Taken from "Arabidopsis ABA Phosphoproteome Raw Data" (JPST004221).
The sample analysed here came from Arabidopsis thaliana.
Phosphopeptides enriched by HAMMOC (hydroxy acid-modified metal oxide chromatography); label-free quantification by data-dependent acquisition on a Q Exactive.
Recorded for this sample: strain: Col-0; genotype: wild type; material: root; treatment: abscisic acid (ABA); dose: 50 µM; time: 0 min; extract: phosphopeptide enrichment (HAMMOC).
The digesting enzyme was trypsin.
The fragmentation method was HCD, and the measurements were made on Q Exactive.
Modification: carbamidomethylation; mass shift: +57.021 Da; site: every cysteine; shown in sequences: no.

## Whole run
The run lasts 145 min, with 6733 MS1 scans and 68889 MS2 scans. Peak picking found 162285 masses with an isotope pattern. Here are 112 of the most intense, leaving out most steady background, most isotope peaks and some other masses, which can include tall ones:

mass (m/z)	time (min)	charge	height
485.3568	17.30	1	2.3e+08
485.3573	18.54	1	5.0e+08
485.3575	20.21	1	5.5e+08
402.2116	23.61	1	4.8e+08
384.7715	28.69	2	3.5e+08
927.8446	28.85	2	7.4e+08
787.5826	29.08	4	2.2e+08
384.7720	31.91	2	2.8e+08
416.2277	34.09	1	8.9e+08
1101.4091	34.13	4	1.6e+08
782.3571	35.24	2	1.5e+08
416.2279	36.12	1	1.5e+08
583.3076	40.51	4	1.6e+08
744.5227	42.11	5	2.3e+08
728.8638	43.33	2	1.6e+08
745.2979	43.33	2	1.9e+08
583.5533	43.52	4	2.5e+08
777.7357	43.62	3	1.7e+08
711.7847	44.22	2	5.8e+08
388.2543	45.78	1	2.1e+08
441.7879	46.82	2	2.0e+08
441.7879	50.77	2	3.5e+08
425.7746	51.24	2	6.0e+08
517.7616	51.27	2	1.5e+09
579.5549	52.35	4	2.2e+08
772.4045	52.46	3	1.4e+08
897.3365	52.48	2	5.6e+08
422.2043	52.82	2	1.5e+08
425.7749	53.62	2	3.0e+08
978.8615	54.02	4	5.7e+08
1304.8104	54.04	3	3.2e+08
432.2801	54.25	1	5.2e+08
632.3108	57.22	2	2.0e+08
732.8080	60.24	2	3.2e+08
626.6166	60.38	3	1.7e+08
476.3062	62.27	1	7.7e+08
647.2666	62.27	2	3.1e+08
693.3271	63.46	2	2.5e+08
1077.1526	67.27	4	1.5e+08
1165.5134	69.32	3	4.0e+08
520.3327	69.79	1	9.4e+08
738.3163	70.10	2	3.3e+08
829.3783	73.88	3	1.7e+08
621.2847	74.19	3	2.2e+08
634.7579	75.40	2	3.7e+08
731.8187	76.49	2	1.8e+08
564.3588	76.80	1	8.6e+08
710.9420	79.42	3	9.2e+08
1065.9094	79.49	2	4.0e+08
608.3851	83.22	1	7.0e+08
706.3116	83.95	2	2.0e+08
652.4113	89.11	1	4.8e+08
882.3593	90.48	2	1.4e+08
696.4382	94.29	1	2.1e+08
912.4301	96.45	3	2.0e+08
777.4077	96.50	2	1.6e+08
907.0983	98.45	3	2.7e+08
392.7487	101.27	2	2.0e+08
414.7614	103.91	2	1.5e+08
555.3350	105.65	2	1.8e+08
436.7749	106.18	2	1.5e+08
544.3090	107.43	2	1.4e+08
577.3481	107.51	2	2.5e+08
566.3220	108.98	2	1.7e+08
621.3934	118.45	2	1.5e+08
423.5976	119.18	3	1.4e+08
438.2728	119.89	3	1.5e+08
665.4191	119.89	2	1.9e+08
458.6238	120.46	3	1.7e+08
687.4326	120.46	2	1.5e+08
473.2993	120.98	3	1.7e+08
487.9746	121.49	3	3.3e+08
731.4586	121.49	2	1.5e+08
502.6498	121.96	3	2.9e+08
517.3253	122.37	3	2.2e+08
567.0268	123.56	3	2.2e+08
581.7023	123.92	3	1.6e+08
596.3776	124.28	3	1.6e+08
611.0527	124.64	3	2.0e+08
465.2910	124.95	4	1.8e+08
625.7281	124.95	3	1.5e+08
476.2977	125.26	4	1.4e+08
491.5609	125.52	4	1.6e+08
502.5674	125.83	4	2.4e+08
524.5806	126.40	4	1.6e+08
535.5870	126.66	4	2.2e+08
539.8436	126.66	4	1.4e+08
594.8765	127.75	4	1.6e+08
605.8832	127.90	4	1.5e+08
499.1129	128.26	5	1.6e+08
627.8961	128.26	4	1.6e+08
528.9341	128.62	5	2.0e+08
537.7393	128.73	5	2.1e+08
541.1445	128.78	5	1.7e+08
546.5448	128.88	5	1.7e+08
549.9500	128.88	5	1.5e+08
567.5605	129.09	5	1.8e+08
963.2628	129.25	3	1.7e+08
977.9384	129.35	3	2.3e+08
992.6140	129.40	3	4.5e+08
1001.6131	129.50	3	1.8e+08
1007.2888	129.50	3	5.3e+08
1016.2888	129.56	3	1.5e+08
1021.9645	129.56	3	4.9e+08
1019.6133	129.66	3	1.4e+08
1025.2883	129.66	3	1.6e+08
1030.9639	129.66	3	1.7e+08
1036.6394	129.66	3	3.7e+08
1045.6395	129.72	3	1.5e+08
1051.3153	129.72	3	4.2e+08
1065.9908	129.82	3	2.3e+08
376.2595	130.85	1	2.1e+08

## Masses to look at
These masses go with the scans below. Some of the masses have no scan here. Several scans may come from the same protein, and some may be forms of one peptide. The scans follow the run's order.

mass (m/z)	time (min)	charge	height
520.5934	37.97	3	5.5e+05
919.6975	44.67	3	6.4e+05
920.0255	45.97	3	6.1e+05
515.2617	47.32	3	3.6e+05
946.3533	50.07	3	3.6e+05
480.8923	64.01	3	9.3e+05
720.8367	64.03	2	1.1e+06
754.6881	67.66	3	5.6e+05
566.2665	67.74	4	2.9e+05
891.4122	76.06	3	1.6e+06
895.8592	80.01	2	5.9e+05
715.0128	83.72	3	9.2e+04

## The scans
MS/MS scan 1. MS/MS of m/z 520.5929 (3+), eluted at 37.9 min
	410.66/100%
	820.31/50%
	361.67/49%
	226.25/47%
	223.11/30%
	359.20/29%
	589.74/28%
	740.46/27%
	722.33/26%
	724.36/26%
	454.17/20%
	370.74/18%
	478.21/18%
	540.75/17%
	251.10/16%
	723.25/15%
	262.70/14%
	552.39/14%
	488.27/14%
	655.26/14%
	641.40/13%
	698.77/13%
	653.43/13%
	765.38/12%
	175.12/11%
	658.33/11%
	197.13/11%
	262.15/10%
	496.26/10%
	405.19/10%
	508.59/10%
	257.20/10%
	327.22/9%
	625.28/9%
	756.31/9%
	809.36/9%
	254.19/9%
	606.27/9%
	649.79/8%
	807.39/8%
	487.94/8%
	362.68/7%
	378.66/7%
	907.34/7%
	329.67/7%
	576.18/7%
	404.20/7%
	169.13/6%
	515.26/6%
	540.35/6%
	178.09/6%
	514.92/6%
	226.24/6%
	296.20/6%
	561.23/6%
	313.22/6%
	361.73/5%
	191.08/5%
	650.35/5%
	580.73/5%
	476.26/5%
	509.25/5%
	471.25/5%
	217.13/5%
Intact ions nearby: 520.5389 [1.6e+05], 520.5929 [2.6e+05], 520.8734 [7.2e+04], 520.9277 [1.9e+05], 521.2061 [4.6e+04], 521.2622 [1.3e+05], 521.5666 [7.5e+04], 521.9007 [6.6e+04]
Leading candidate: KKPVVTSPFM(+15.99)S(+79.97)SR
Chance of being right: 0.80
Close rivals: KKPVVTSPFM(+15.99)SS(+79.97)R (0.20)
The site of the modification is ambiguous.
Protein: ABC transporter I family member 21 (ABCI21, Q9XF19)
Peak annotations, assuming the first:
* 169.13 = internal PV-CO
* 175.12 = y1
* 197.13 = internal PV
* 257.20 = b2
* 262.15 = y2
* 296.20 = internal PVV
* 327.22 = b6²⁺
* 361.67 = y6-H3PO4²⁺
* 361.73 = b7-H2O²⁺
* 370.74 = b7²⁺
* 378.66 = y6-CH4SO²⁺
* 405.19 = y7-H3PO4²⁺
* 410.66 = y6²⁺
* 454.17 = y7²⁺
* 478.21 = y4-H3PO4
* 487.94 = prec-H3PO4³⁺
* 488.27 = prec-H3PO4³⁺ iso1
* 514.92 = prec-NH3³⁺
* 515.26 = prec-NH3³⁺ iso1
* 552.39 = b5
* 576.18 = y4
* 625.28 = y5-H3PO4
* 653.43 = b6
* 722.33 = y6-H3PO4
* 723.25 = y5
* 740.46 = b7
* 756.31 = y6-CH4SO
* 809.36 = y7-H3PO4
* 820.31 = y6
* 907.34 = y7

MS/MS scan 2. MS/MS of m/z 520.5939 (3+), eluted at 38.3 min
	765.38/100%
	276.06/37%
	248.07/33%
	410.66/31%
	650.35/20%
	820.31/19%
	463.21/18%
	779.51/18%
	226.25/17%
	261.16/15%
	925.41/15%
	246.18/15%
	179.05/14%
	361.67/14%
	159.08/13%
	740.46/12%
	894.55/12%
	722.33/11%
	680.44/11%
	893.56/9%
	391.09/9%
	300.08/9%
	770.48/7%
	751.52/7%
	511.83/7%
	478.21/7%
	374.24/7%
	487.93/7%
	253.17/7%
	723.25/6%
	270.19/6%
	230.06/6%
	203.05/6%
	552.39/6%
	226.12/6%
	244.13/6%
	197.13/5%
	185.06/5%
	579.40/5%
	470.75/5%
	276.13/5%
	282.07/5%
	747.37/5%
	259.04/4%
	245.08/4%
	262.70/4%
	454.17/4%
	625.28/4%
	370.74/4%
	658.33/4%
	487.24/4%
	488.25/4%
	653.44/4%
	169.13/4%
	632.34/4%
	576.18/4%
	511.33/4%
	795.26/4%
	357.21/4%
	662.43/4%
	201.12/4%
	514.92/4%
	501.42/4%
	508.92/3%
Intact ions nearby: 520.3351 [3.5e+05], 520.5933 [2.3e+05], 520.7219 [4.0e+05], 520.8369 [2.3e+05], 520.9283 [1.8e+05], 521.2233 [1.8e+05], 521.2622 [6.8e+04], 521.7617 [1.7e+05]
Leading candidate: KKPVVTSPFM(+15.99)SS(+79.97)R
Chance of being right: 0.45
Close rivals: KKPVVTSPFM(+15.99)S(+79.97)SR (0.45)
The site of the modification is ambiguous.
Protein: ABC transporter I family member 21 (ABCI21, Q9XF19)
Peak annotations, assuming the first:
* 361.67 = y6-H3PO4²⁺
* 370.74 = b7²⁺
* 410.66 = y6²⁺
* 454.17 = y7²⁺
* 478.21 = y4-H3PO4
* 487.93 = prec-H3PO4³⁺
* 514.92 = prec-NH3³⁺
* 552.39 = b5
* 576.18 = y4
* 625.28 = y5-H3PO4
* 653.44 = b6
* 722.33 = y6-H3PO4
* 723.25 = y5
* 740.46 = b7
* 820.31 = y6
Probable second peptide in the scan: IRPVLTVNK (2+), giving y2 261.16, b2 270.19, b5 579.40, b6 680.44, y7 770.48, b7 779.51, b8 893.56

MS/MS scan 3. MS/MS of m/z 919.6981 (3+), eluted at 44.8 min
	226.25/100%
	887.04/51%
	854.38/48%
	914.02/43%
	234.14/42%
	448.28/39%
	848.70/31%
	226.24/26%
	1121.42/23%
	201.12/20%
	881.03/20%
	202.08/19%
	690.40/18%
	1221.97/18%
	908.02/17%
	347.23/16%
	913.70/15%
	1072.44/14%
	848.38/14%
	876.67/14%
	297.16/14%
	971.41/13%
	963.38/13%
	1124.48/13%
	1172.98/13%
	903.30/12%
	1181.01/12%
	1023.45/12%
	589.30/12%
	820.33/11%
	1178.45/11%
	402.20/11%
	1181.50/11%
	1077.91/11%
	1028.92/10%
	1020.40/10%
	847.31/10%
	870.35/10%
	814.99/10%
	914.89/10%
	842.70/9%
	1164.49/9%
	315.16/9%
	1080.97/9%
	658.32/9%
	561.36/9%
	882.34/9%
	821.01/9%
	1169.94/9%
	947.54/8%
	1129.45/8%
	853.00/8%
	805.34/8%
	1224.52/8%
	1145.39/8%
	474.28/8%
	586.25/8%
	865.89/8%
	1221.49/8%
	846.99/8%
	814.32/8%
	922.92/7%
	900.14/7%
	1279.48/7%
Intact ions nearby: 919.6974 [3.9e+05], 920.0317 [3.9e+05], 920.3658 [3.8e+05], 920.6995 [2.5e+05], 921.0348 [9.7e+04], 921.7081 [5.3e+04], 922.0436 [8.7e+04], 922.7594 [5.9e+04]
Leading candidate: LSNSNSDNGENNS(+79.97)S(+79.97)DDEKEITISK
Chance of being right: 0.99
Protein: Tudor/PWWP/MBT superfamily protein (AXX17_At5g10620, A0A178UB98)
Peak annotations:
* 201.12 = b2
* 202.08 = internal SN
* 234.14 = y2
* 297.16 = b3-H2O
* 315.16 = b3
* 347.23 = y3
* 402.20 = b4
* 448.28 = y4
* 474.28 = y8²⁺
* 561.36 = y5
* 586.25 = b6-NH3
* 589.30 = y10²⁺
* 690.40 = y6
* 814.32 = b8-H2O
* 853.00 = y22³⁺
* 870.35 = y14²⁺
* 887.04 = prec-H3PO4³⁺
* 913.70 = prec-H2O³⁺
* 914.02 = prec-NH3³⁺
* 947.54 = y8
* 963.38 = y16²⁺
* 971.41 = y17-H3PO4²⁺
* 1020.40 = y17²⁺
* 1028.92 = y18-H3PO4²⁺
* 1072.44 = y19-H3PO4²⁺
* 1077.91 = y18²⁺
* 1121.42 = y19²⁺
* 1129.45 = y20-H3PO4²⁺
* 1169.94 = y20-NH3²⁺
* 1172.98 = y21-H3PO4²⁺
* 1178.45 = y20²⁺
* 1221.97 = y21²⁺

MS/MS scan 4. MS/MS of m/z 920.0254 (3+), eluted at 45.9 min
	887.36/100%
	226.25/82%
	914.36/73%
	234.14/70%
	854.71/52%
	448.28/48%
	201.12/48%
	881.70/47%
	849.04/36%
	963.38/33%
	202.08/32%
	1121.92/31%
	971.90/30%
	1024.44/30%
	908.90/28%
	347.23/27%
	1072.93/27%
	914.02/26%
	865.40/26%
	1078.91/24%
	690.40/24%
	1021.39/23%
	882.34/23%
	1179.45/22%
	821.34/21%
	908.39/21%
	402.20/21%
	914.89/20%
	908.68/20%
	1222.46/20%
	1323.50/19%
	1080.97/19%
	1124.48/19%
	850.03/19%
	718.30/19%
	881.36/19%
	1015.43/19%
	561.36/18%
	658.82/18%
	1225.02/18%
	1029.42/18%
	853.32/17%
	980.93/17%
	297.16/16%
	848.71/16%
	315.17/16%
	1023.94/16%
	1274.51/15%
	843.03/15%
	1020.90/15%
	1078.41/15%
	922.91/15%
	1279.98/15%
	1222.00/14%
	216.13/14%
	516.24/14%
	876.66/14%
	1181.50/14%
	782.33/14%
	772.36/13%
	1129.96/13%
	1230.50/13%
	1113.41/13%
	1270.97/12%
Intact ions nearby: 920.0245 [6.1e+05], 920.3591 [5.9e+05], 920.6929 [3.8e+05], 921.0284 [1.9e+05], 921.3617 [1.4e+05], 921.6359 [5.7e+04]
Against scan 3, this peptide measures about 0.98 Da heavier. The peaks in common include that scan's b3, b4, y2, y3, y4, y5, y6 and y16²⁺. Moved by the same mass, divided by the ion's charge: scan 3's y17²⁺ to 1020.90, y18²⁺ to 1078.41, y19²⁺ to 1121.92, y21²⁺ to 1222.46, y22³⁺ to 853.32.
Leading candidate: LSNSNSDN(+0.98)GENNS(+79.97)S(+79.97)DDEKEITISK
Chance of being right: 0.85
Protein: Tudor/PWWP/MBT superfamily protein (AXX17_At5g10620, A0A178UB98)
Peak annotations:
* 201.12 = b2
* 202.08 = internal SN
* 216.13 = y2-H2O
* 234.14 = y2
* 297.16 = b3-H2O
* 315.17 = b3
* 347.23 = y3
* 402.20 = b4
* 448.28 = y4
* 516.24 = b5
* 561.36 = y5
* 690.40 = y6
* 718.30 = b7
* 853.32 = y22³⁺
* 887.36 = prec-H3PO4³⁺
* 914.02 = prec-H2O³⁺
* 914.36 = prec-NH3³⁺
* 963.38 = y16²⁺
* 971.90 = y17-H3PO4²⁺
* 1020.90 = y17²⁺
* 1021.39 = y17²⁺ iso1
* 1029.42 = y18-H3PO4²⁺
* 1072.93 = y19-H3PO4²⁺
* 1078.41 = y18²⁺
* 1078.91 = y18²⁺ iso1
* 1113.41 = y19-NH3²⁺
* 1121.92 = y19²⁺
* 1129.96 = y20-H3PO4²⁺
* 1222.46 = y21²⁺
* 1270.97 = y22-NH3²⁺

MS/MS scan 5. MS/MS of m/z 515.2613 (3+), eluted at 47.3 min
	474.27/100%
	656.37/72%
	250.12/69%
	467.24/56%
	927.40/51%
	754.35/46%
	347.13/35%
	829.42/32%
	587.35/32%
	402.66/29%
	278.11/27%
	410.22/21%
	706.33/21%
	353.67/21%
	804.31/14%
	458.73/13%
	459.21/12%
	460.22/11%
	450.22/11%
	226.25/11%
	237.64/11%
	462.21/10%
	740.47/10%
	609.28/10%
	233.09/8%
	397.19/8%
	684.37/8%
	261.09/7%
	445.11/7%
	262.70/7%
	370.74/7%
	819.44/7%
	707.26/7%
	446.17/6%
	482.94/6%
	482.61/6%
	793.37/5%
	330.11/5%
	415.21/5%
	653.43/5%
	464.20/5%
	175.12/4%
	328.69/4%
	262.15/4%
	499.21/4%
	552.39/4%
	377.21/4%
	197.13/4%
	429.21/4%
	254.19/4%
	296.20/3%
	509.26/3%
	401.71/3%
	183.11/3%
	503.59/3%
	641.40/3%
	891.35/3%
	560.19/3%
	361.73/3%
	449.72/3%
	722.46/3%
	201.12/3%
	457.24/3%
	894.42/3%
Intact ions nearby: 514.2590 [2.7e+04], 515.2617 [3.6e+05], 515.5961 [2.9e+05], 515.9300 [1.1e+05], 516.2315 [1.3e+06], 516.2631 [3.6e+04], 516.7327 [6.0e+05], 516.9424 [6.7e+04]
Leading candidate: KKPVVTSPFMS(+79.97)SR
Chance of being right: 0.90
Close rivals: KKPVVTSPFMSS(+79.97)R (0.10)
The site of the modification is ambiguous.
Protein: ABC transporter I family member 21 (ABCI21, Q9XF19)
Peak annotations, assuming the first:
* 175.12 = y1
* 262.15 = y2
* 296.20 = internal PVV
* 353.67 = y6-H3PO4²⁺
* 361.73 = b7-H2O²⁺
* 370.74 = b7²⁺
* 402.66 = y6²⁺
* 446.17 = y7²⁺
* 462.21 = y4-H3PO4
* 482.61 = prec-H3PO4³⁺
* 482.94 = prec-H3PO4³⁺ iso1
* 509.26 = prec-H2O³⁺
* 552.39 = b5
* 560.19 = y4
* 609.28 = y5-H3PO4
* 653.43 = b6
* 706.33 = y6-H3PO4
* 707.26 = y5
* 722.46 = b7-H2O
* 740.47 = b7
* 793.37 = y7-H3PO4
* 804.31 = y6
* 891.35 = y7
* 894.42 = y8-H3PO4

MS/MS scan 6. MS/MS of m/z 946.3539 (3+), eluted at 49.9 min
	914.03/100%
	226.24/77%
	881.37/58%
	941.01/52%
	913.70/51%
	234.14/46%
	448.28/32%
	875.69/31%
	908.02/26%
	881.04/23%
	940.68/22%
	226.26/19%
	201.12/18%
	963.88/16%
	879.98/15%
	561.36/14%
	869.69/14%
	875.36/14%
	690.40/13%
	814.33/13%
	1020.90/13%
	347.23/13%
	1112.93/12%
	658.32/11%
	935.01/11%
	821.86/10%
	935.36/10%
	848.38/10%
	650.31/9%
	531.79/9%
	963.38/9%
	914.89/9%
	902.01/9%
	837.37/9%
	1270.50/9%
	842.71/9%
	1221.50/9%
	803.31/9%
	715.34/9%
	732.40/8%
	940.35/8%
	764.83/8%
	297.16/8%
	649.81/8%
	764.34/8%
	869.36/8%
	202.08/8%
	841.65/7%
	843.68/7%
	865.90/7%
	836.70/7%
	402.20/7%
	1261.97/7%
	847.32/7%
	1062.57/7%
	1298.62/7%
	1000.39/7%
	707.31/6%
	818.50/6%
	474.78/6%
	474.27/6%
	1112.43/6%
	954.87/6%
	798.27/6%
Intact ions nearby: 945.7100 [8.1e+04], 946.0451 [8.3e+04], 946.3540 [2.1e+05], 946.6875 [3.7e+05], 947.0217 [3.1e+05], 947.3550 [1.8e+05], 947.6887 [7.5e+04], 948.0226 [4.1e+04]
Relative to scan 3, the neutral mass is about 79.97 Da heavier. The peaks in common include scan 3's b4, y2, y3, y4, y5, y6, y8²⁺ and y16²⁺.
Leading candidate: LSNSNS(+79.97)DNGENNS(+79.97)S(+79.97)DDEKEITISK
Chance of being right: 0.95
Protein: Tudor/PWWP/MBT superfamily protein (AXX17_At5g10620, A0A178UB98)
Peak annotations:
* 201.12 = b2
* 234.14 = y2
* 297.16 = b3-H2O
* 347.23 = y3
* 402.20 = b4
* 448.28 = y4
* 474.27 = y8²⁺
* 474.78 = y8²⁺ iso1
* 531.79 = y9²⁺
* 561.36 = y5
* 690.40 = y6
* 707.31 = y12-H3PO4²⁺
* 764.34 = y13-H3PO4²⁺
* 798.27 = b7
* 814.33 = b8-H3PO4
* 818.50 = y7
* 913.70 = prec-H3PO4³⁺
* 914.03 = prec-H3PO4³⁺ iso1
* 940.35 = prec-H2O³⁺
* 940.68 = prec-NH3³⁺
* 941.01 = prec-NH3³⁺ iso1
* 954.87 = y16-NH3²⁺
* 963.38 = y16²⁺
* 963.88 = y16²⁺ iso1
* 1000.39 = b10-H3PO4
* 1062.57 = y9

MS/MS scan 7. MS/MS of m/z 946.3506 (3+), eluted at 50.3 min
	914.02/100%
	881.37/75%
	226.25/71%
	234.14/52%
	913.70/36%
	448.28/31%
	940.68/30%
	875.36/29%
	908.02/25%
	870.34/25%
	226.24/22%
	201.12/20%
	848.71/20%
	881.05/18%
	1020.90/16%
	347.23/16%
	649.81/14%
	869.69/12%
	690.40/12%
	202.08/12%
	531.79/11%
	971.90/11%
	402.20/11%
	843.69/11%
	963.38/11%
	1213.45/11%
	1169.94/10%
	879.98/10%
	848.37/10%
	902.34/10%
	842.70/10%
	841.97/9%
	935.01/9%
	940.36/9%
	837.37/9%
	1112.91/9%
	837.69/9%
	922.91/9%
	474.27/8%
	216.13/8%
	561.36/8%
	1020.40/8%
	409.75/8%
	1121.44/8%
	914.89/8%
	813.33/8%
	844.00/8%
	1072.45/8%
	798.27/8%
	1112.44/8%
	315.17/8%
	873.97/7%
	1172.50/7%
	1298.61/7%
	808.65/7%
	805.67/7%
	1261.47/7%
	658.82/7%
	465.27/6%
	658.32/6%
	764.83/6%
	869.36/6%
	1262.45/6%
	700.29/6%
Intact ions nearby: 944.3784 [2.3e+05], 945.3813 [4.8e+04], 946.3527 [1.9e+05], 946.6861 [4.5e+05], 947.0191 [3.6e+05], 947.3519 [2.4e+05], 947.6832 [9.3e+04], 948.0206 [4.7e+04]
The same precursor as scan 6 and at about the same time. Shared peaks include that scan's y2, y3, y4, y5, y6, y8²⁺, y9²⁺ and y16²⁺.
Leading candidate: LSNSNS(+79.97)DNGENNS(+79.97)S(+79.97)DDEKEITISK
Chance of being right: 0.65
Close rivals: LSNS(+79.97)NSDNGENNS(+79.97)S(+79.97)DDEKEITISK (0.30)
The site of the modification is ambiguous.
Protein: Tudor/PWWP/MBT superfamily protein (AXX17_At5g10620, A0A178UB98)
Peak annotations, assuming the first:
* 201.12 = b2
* 216.13 = y2-H2O
* 234.14 = y2
* 315.17 = b3
* 347.23 = y3
* 402.20 = b4
* 409.75 = y7²⁺
* 448.28 = y4
* 465.27 = y8-H2O²⁺
* 474.27 = y8²⁺
* 531.79 = y9²⁺
* 561.36 = y5
* 690.40 = y6
* 700.29 = b7-H3PO4
* 798.27 = b7
* 813.33 = y13²⁺
* 870.34 = y14²⁺
* 913.70 = prec-H3PO4³⁺
* 914.02 = prec-H3PO4³⁺ iso1
* 940.36 = prec-H2O³⁺
* 940.68 = prec-NH3³⁺
* 963.38 = y16²⁺
* 1020.40 = y17²⁺
* 1020.90 = y17²⁺ iso1

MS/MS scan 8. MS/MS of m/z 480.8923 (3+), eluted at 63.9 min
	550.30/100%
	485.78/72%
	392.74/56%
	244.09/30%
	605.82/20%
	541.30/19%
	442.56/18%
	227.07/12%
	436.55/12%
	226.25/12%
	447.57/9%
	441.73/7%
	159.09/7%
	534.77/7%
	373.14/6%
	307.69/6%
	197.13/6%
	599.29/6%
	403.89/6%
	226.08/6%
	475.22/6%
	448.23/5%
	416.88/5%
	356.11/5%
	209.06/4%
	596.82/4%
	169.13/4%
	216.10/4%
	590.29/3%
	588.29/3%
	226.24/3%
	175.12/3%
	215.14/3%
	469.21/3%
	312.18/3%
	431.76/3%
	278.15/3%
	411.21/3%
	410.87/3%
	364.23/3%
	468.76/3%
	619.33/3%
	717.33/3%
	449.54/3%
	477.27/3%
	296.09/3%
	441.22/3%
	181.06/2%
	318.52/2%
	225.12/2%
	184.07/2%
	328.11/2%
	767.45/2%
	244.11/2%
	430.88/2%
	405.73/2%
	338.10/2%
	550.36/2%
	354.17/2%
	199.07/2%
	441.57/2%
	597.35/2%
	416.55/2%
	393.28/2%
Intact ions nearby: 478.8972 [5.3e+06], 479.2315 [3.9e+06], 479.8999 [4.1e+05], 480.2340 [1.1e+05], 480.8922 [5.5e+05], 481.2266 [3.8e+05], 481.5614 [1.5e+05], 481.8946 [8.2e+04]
Leading candidate: DQEWGITRLS(+79.97)R
Chance of being right: 0.75
Close rivals: DQEWGIT(+79.97)RLSR (0.25)
The site of the modification is ambiguous.
Protein: Protein phosphatase 2C and cyclic nucleotide-binding/kinase domain-containing protein (At2g20050/At2g20040, Q9SL76)
Peak annotations, assuming the first:
* 159.09 = imm(W)
* 175.12 = y1
* 197.13 = internal IT-H2O
* 215.14 = internal IT
* 216.10 = a2
* 226.08 = b2-H2O
* 227.07 = b2-NH3
* 244.09 = b2
* 244.11 = internal WG
* 307.69 = y5-H3PO4²⁺
* 356.11 = b3-NH3
* 364.23 = y6-H3PO4²⁺
* 373.14 = b3
* 392.74 = y7-H3PO4²⁺
* 441.73 = y7²⁺
* 448.23 = prec-H3PO4³⁺
* 475.22 = prec-NH3³⁺
* 485.78 = y8-H3PO4²⁺
* 534.77 = y8²⁺
* 550.30 = y9-H3PO4²⁺
* 590.29 = y9-H2O²⁺
* 599.29 = y9²⁺

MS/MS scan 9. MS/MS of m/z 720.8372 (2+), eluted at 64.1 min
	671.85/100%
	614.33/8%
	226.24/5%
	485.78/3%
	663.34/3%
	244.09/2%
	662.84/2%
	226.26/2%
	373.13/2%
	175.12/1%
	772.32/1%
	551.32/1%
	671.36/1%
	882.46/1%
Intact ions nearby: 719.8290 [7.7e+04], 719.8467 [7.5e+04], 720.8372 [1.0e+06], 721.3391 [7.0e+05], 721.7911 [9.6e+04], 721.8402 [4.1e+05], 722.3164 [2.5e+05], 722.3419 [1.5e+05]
Leading candidate: DQEWGITRLS(+79.97)R
Chance of being right: 0.65
Close rivals: DQEWGIT(+79.97)RLSR (0.35)
The site of the modification is ambiguous.
Protein: Protein phosphatase 2C and cyclic nucleotide-binding/kinase domain-containing protein (At2g20050/At2g20040, Q9SL76)
Peak annotations, assuming the first:
* 175.12 = y1
* 244.09 = b2
* 373.13 = b3
* 485.78 = y8-H3PO4²⁺
* 614.33 = y10-H3PO4²⁺
* 671.85 = prec-H3PO4²⁺
* 882.46 = y7

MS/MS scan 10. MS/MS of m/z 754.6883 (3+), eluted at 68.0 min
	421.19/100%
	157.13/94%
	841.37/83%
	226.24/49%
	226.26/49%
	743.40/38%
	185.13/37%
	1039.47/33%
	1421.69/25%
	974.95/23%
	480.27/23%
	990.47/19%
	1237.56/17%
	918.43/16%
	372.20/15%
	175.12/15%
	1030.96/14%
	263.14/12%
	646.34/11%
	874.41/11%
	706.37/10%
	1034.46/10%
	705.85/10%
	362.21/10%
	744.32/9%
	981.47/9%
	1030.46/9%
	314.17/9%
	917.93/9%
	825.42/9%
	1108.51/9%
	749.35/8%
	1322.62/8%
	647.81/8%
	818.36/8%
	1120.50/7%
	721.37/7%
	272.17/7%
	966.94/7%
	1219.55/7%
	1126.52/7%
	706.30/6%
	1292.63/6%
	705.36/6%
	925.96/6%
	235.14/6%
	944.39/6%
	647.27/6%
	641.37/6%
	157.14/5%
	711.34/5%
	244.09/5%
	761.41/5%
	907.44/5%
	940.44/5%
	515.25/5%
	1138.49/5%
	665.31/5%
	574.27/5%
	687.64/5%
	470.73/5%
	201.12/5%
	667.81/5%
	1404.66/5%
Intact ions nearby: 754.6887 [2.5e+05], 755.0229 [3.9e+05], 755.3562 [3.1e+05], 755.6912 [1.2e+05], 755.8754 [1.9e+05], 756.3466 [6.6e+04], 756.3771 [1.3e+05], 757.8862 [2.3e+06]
Leading candidate: AIENSLENGHAWVPPS(+79.97)PAHR
Chance of being right: 0.99
Protein: Protein phosphatase 2C and cyclic nucleotide-binding/kinase domain-containing protein (At2g20050/At2g20040, Q9SL76)
Peak annotations:
* 157.13 = a2
* 175.12 = y1
* 185.13 = b2
* 201.12 = internal SL
* 244.09 = internal EN
* 314.17 = b3
* 372.20 = y7-H3PO4²⁺
* 421.19 = y7²⁺
* 470.73 = y8²⁺
* 480.27 = y4
* 515.25 = b5
* 646.34 = y6-H3PO4
* 647.27 = y5
* 667.81 = y11²⁺
* 711.34 = b13²⁺
* 743.40 = y7-H3PO4
* 744.32 = y6
* 825.42 = y15-H3PO4²⁺
* 841.37 = y7
* 874.41 = y15²⁺
* 917.93 = y16²⁺
* 918.43 = y16²⁺ iso1
* 925.96 = y17-H3PO4²⁺
* 940.44 = y8
* 966.94 = b18-H2O²⁺
* 974.95 = y17²⁺
* 990.47 = y18-H3PO4²⁺
* 1030.46 = y18-H2O²⁺
* 1030.96 = y18-NH3²⁺
* 1039.47 = y18²⁺
* 1108.51 = y9-H2O
* 1126.52 = y9
* 1322.62 = b12
* 1404.66 = b13-NH3
* 1421.69 = b13

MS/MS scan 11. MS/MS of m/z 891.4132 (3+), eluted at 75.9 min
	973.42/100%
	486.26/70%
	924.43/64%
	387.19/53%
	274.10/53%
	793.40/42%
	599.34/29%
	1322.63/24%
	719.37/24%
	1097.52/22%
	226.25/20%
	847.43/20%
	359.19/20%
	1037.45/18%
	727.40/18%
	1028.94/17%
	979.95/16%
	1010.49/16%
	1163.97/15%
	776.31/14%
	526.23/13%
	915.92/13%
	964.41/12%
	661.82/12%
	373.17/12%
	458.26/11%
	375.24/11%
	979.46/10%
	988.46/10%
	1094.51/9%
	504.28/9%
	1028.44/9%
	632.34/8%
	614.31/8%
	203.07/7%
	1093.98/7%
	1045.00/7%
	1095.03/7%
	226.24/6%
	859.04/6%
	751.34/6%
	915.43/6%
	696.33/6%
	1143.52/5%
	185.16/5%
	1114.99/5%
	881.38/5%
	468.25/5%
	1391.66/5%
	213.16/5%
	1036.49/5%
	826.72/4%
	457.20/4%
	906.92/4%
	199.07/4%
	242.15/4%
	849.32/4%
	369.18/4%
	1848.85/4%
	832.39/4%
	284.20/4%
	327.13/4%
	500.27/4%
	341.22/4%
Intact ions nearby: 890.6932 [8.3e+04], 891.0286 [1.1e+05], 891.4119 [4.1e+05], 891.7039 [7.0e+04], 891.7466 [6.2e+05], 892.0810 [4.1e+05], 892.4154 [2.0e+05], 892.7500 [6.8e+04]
Leading candidate: SDAIVIQPSGSQS(+79.97)PQSYQSQESLR
Chance of being right: 0.95
Protein: Pre-mRNA-processing factor 39-2 (PRP39-2, F4KHG8)
Peak annotations:
* 185.16 = internal IV-CO
* 203.07 = b2
* 213.16 = internal IV
* 242.15 = internal IQ
* 274.10 = b3
* 284.20 = internal AIV
* 341.22 = internal VIQ
* 359.19 = a4
* 369.18 = b4-H2O
* 375.24 = y3
* 387.19 = b4
* 457.20 = internal PSGSQ
* 458.26 = a5
* 468.25 = b5-H2O
* 486.26 = b5
* 504.28 = y4
* 599.34 = b6
* 632.34 = y5
* 661.82 = y11²⁺
* 696.33 = y12-H3PO4²⁺
* 719.37 = y6
* 727.40 = b7
* 832.39 = y15-H3PO4²⁺
* 847.43 = y7
* 881.38 = y15²⁺
* 924.43 = y17-H3PO4²⁺
* 964.41 = y17-H2O²⁺
* 973.42 = y17²⁺
* 988.46 = y18-H3PO4²⁺
* 1010.49 = y8
* 1028.44 = y18-H2O²⁺
* 1028.94 = y18-NH3²⁺
* 1037.45 = y18²⁺
* 1045.00 = y19-H3PO4²⁺
* 1093.98 = y19²⁺
* 1097.52 = y9
* 1143.52 = y20²⁺
* 1322.63 = y11
* 1391.66 = y12-H3PO4

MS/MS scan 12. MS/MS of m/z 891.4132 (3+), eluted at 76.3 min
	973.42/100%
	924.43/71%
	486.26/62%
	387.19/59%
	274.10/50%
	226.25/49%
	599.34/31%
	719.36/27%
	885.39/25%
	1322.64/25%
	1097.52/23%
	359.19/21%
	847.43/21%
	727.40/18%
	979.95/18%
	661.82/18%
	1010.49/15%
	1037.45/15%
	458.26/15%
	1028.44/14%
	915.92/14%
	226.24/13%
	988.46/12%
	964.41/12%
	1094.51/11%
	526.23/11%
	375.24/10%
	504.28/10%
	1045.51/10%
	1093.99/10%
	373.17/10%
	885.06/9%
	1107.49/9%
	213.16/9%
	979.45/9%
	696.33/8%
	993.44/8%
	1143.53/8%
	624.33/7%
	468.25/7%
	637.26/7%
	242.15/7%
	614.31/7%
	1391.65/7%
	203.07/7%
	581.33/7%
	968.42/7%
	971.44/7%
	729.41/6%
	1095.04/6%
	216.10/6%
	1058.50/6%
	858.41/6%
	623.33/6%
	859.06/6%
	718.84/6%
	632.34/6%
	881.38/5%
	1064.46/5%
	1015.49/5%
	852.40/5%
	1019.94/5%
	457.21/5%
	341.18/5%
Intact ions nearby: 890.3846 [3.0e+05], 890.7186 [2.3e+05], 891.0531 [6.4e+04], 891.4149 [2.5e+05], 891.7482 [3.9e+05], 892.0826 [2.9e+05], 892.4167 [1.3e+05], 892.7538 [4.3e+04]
Same precursor as scan 11 and at about the same time. The peaks in common include that scan's y9, y11, y11²⁺, y15²⁺, y17²⁺, y18²⁺, y19²⁺ and y20²⁺.
Leading candidate: SDAIVIQPSGSQS(+79.97)PQSYQSQESLR
Chance of being right: 0.95
Protein: Pre-mRNA-processing factor 39-2 (PRP39-2, F4KHG8)
Peak annotations:
* 203.07 = b2
* 213.16 = internal IV
* 216.10 = internal SQ
* 242.15 = internal IQ
* 274.10 = b3
* 359.19 = a4
* 375.24 = y3
* 387.19 = b4
* 457.21 = internal PSGSQ
* 458.26 = a5
* 468.25 = b5-H2O
* 486.26 = b5
* 504.28 = y4
* 581.33 = b6-H2O
* 599.34 = b6
* 632.34 = y5
* 661.82 = y11²⁺
* 696.33 = y12-H3PO4²⁺
* 719.36 = y6
* 727.40 = b7
* 847.43 = y7
* 881.38 = y15²⁺
* 924.43 = y17-H3PO4²⁺
* 964.41 = y17-H2O²⁺
* 973.42 = y17²⁺
* 988.46 = y18-H3PO4²⁺
* 1010.49 = y8
* 1028.44 = y18-H2O²⁺
* 1037.45 = y18²⁺
* 1093.99 = y19²⁺
* 1097.52 = y9
* 1143.53 = y20²⁺
* 1322.64 = y11
* 1391.65 = y12-H3PO4

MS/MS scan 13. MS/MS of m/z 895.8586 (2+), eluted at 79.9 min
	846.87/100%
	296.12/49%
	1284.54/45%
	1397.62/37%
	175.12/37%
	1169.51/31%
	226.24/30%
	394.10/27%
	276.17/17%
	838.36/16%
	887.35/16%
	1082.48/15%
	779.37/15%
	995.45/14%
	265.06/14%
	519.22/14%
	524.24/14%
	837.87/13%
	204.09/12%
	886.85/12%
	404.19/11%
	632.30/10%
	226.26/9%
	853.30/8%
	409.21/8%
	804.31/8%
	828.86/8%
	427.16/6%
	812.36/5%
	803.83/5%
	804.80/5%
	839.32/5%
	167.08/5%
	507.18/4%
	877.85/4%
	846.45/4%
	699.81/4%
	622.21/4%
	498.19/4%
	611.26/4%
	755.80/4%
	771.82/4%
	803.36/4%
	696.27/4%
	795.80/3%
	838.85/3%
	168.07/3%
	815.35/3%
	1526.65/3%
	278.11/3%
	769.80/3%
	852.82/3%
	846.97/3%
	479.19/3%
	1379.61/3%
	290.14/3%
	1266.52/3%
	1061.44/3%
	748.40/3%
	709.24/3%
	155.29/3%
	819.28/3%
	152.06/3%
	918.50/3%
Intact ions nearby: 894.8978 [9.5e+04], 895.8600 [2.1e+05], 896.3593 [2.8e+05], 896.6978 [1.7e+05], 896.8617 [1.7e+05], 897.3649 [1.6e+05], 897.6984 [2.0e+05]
Leading candidate: S(+79.97)PELDSSTDFLDNDR
Chance of being right: 0.99
Protein: Pre-mRNA-processing factor 39-2 (PRP39-2, F4KHG8)
Peak annotations:
* 167.08 = b2-H3PO4
* 175.12 = y1
* 265.06 = b2
* 290.14 = y2
* 296.12 = b3-H3PO4
* 394.10 = b3
* 404.19 = y3
* 409.21 = b4-H3PO4
* 479.19 = a4
* 507.18 = b4
* 519.22 = y4
* 524.24 = b5-H3PO4
* 611.26 = b6-H3PO4
* 622.21 = b5
* 632.30 = y5
* 709.24 = b6
* 779.37 = y6
* 803.36 = y14-H2O²⁺
* 812.36 = y14²⁺
* 846.87 = prec-H3PO4²⁺
* 886.85 = prec-H2O²⁺
* 887.35 = prec-NH3²⁺
* 995.45 = y8
* 1061.44 = b10-H3PO4
* 1082.48 = y9
* 1169.51 = y10
* 1266.52 = y11-H2O
* 1284.54 = y11
* 1379.61 = y12-H2O
* 1397.62 = y12
* 1526.65 = y13

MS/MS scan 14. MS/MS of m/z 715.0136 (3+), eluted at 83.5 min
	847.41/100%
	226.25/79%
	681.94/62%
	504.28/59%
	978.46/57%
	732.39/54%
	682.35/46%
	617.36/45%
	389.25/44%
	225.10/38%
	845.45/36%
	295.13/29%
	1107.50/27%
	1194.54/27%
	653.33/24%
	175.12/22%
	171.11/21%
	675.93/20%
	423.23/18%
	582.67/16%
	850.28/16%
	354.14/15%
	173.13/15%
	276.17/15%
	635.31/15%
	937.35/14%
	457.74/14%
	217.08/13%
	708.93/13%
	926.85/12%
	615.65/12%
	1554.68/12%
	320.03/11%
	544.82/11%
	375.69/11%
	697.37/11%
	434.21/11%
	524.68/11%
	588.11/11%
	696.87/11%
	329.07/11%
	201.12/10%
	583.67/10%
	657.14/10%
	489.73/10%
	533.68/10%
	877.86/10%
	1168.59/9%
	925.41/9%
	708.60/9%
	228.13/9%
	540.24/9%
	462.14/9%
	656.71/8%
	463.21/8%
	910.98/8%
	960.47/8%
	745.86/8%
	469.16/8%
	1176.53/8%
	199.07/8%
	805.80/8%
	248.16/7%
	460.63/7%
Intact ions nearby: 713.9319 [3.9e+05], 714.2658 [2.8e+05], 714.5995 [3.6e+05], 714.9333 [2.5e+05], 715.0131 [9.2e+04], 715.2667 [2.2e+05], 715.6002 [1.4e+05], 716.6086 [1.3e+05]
Leading candidate: SHEVSLPIQAS(+79.97)PEHGFVTK
Chance of being right: 0.90
Protein: Pre-mRNA-processing factor 39-2 (PRP39-2, F4KHG8)
Peak annotations:
* 225.10 = b2
* 248.16 = y2
* 354.14 = b3
* 375.69 = b7²⁺
* 423.23 = b8-H2O²⁺
* 457.74 = y8²⁺
* 540.24 = b5
* 635.31 = b6-H2O
* 653.33 = b6
* 682.35 = prec-H3PO4³⁺
* 696.87 = y13-H3PO4²⁺
* 697.37 = y13-H3PO4²⁺ iso1
* 745.86 = y13²⁺
* 845.45 = b8-H2O
* 910.98 = y17-H3PO4²⁺

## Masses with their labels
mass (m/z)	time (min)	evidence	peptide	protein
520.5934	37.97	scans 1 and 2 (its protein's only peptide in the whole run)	KKPVVTSPFM(+15.99)S(+79.97)SR (site uncertain)	ABCI21 (rests on one peptide)
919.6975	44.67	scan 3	LSNSNSDNGENNS(+79.97)S(+79.97)DDEKEITISK	Tudor/PWWP/MBT superfamily protein (A0A178UB98)
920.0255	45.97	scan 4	LSNSNSDN(+0.98)GENNS(+79.97)S(+79.97)DDEKEITISK	Tudor/PWWP/MBT superfamily protein (A0A178UB98)
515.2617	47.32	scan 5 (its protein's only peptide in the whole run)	KKPVVTSPFMS(+79.97)SR (site uncertain)	ABCI21 (rests on one peptide)
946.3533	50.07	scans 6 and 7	LSNSNS(+79.97)DNGENNS(+79.97)S(+79.97)DDEKEITISK	Tudor/PWWP/MBT superfamily protein (A0A178UB98)
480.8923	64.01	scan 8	DQEWGITRLS(+79.97)R (site uncertain)	At2g20050/At2g20040
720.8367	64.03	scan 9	DQEWGITRLS(+79.97)R (site uncertain)	At2g20050/At2g20040
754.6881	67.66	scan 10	AIENSLENGHAWVPPS(+79.97)PAHR	At2g20050/At2g20040
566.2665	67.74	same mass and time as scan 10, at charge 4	AIENSLENGHAWVPPS(+79.97)PAHR	At2g20050/At2g20040
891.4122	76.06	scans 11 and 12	SDAIVIQPSGSQS(+79.97)PQSYQSQESLR	PRP39-2
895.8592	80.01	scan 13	S(+79.97)PELDSSTDFLDNDR	PRP39-2
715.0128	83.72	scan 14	SHEVSLPIQAS(+79.97)PEHGFVTK	PRP39-2

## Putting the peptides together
- Scans 8, 9 and 10: 2 peptides of Protein phosphatase 2C and cyclic nucleotide-binding/kinase domain-containing protein (At2g20050/At2g20040, Q9SL76). These scans cover residues 73-83 and 454-473 of its 1094 residues.
- Scans 11, 12, 13 and 14: 3 peptides of Pre-mRNA-processing factor 39-2 (PRP39-2, F4KHG8). These scans cover residues 19-33, 675-693 and 707-730 of its 1036 residues.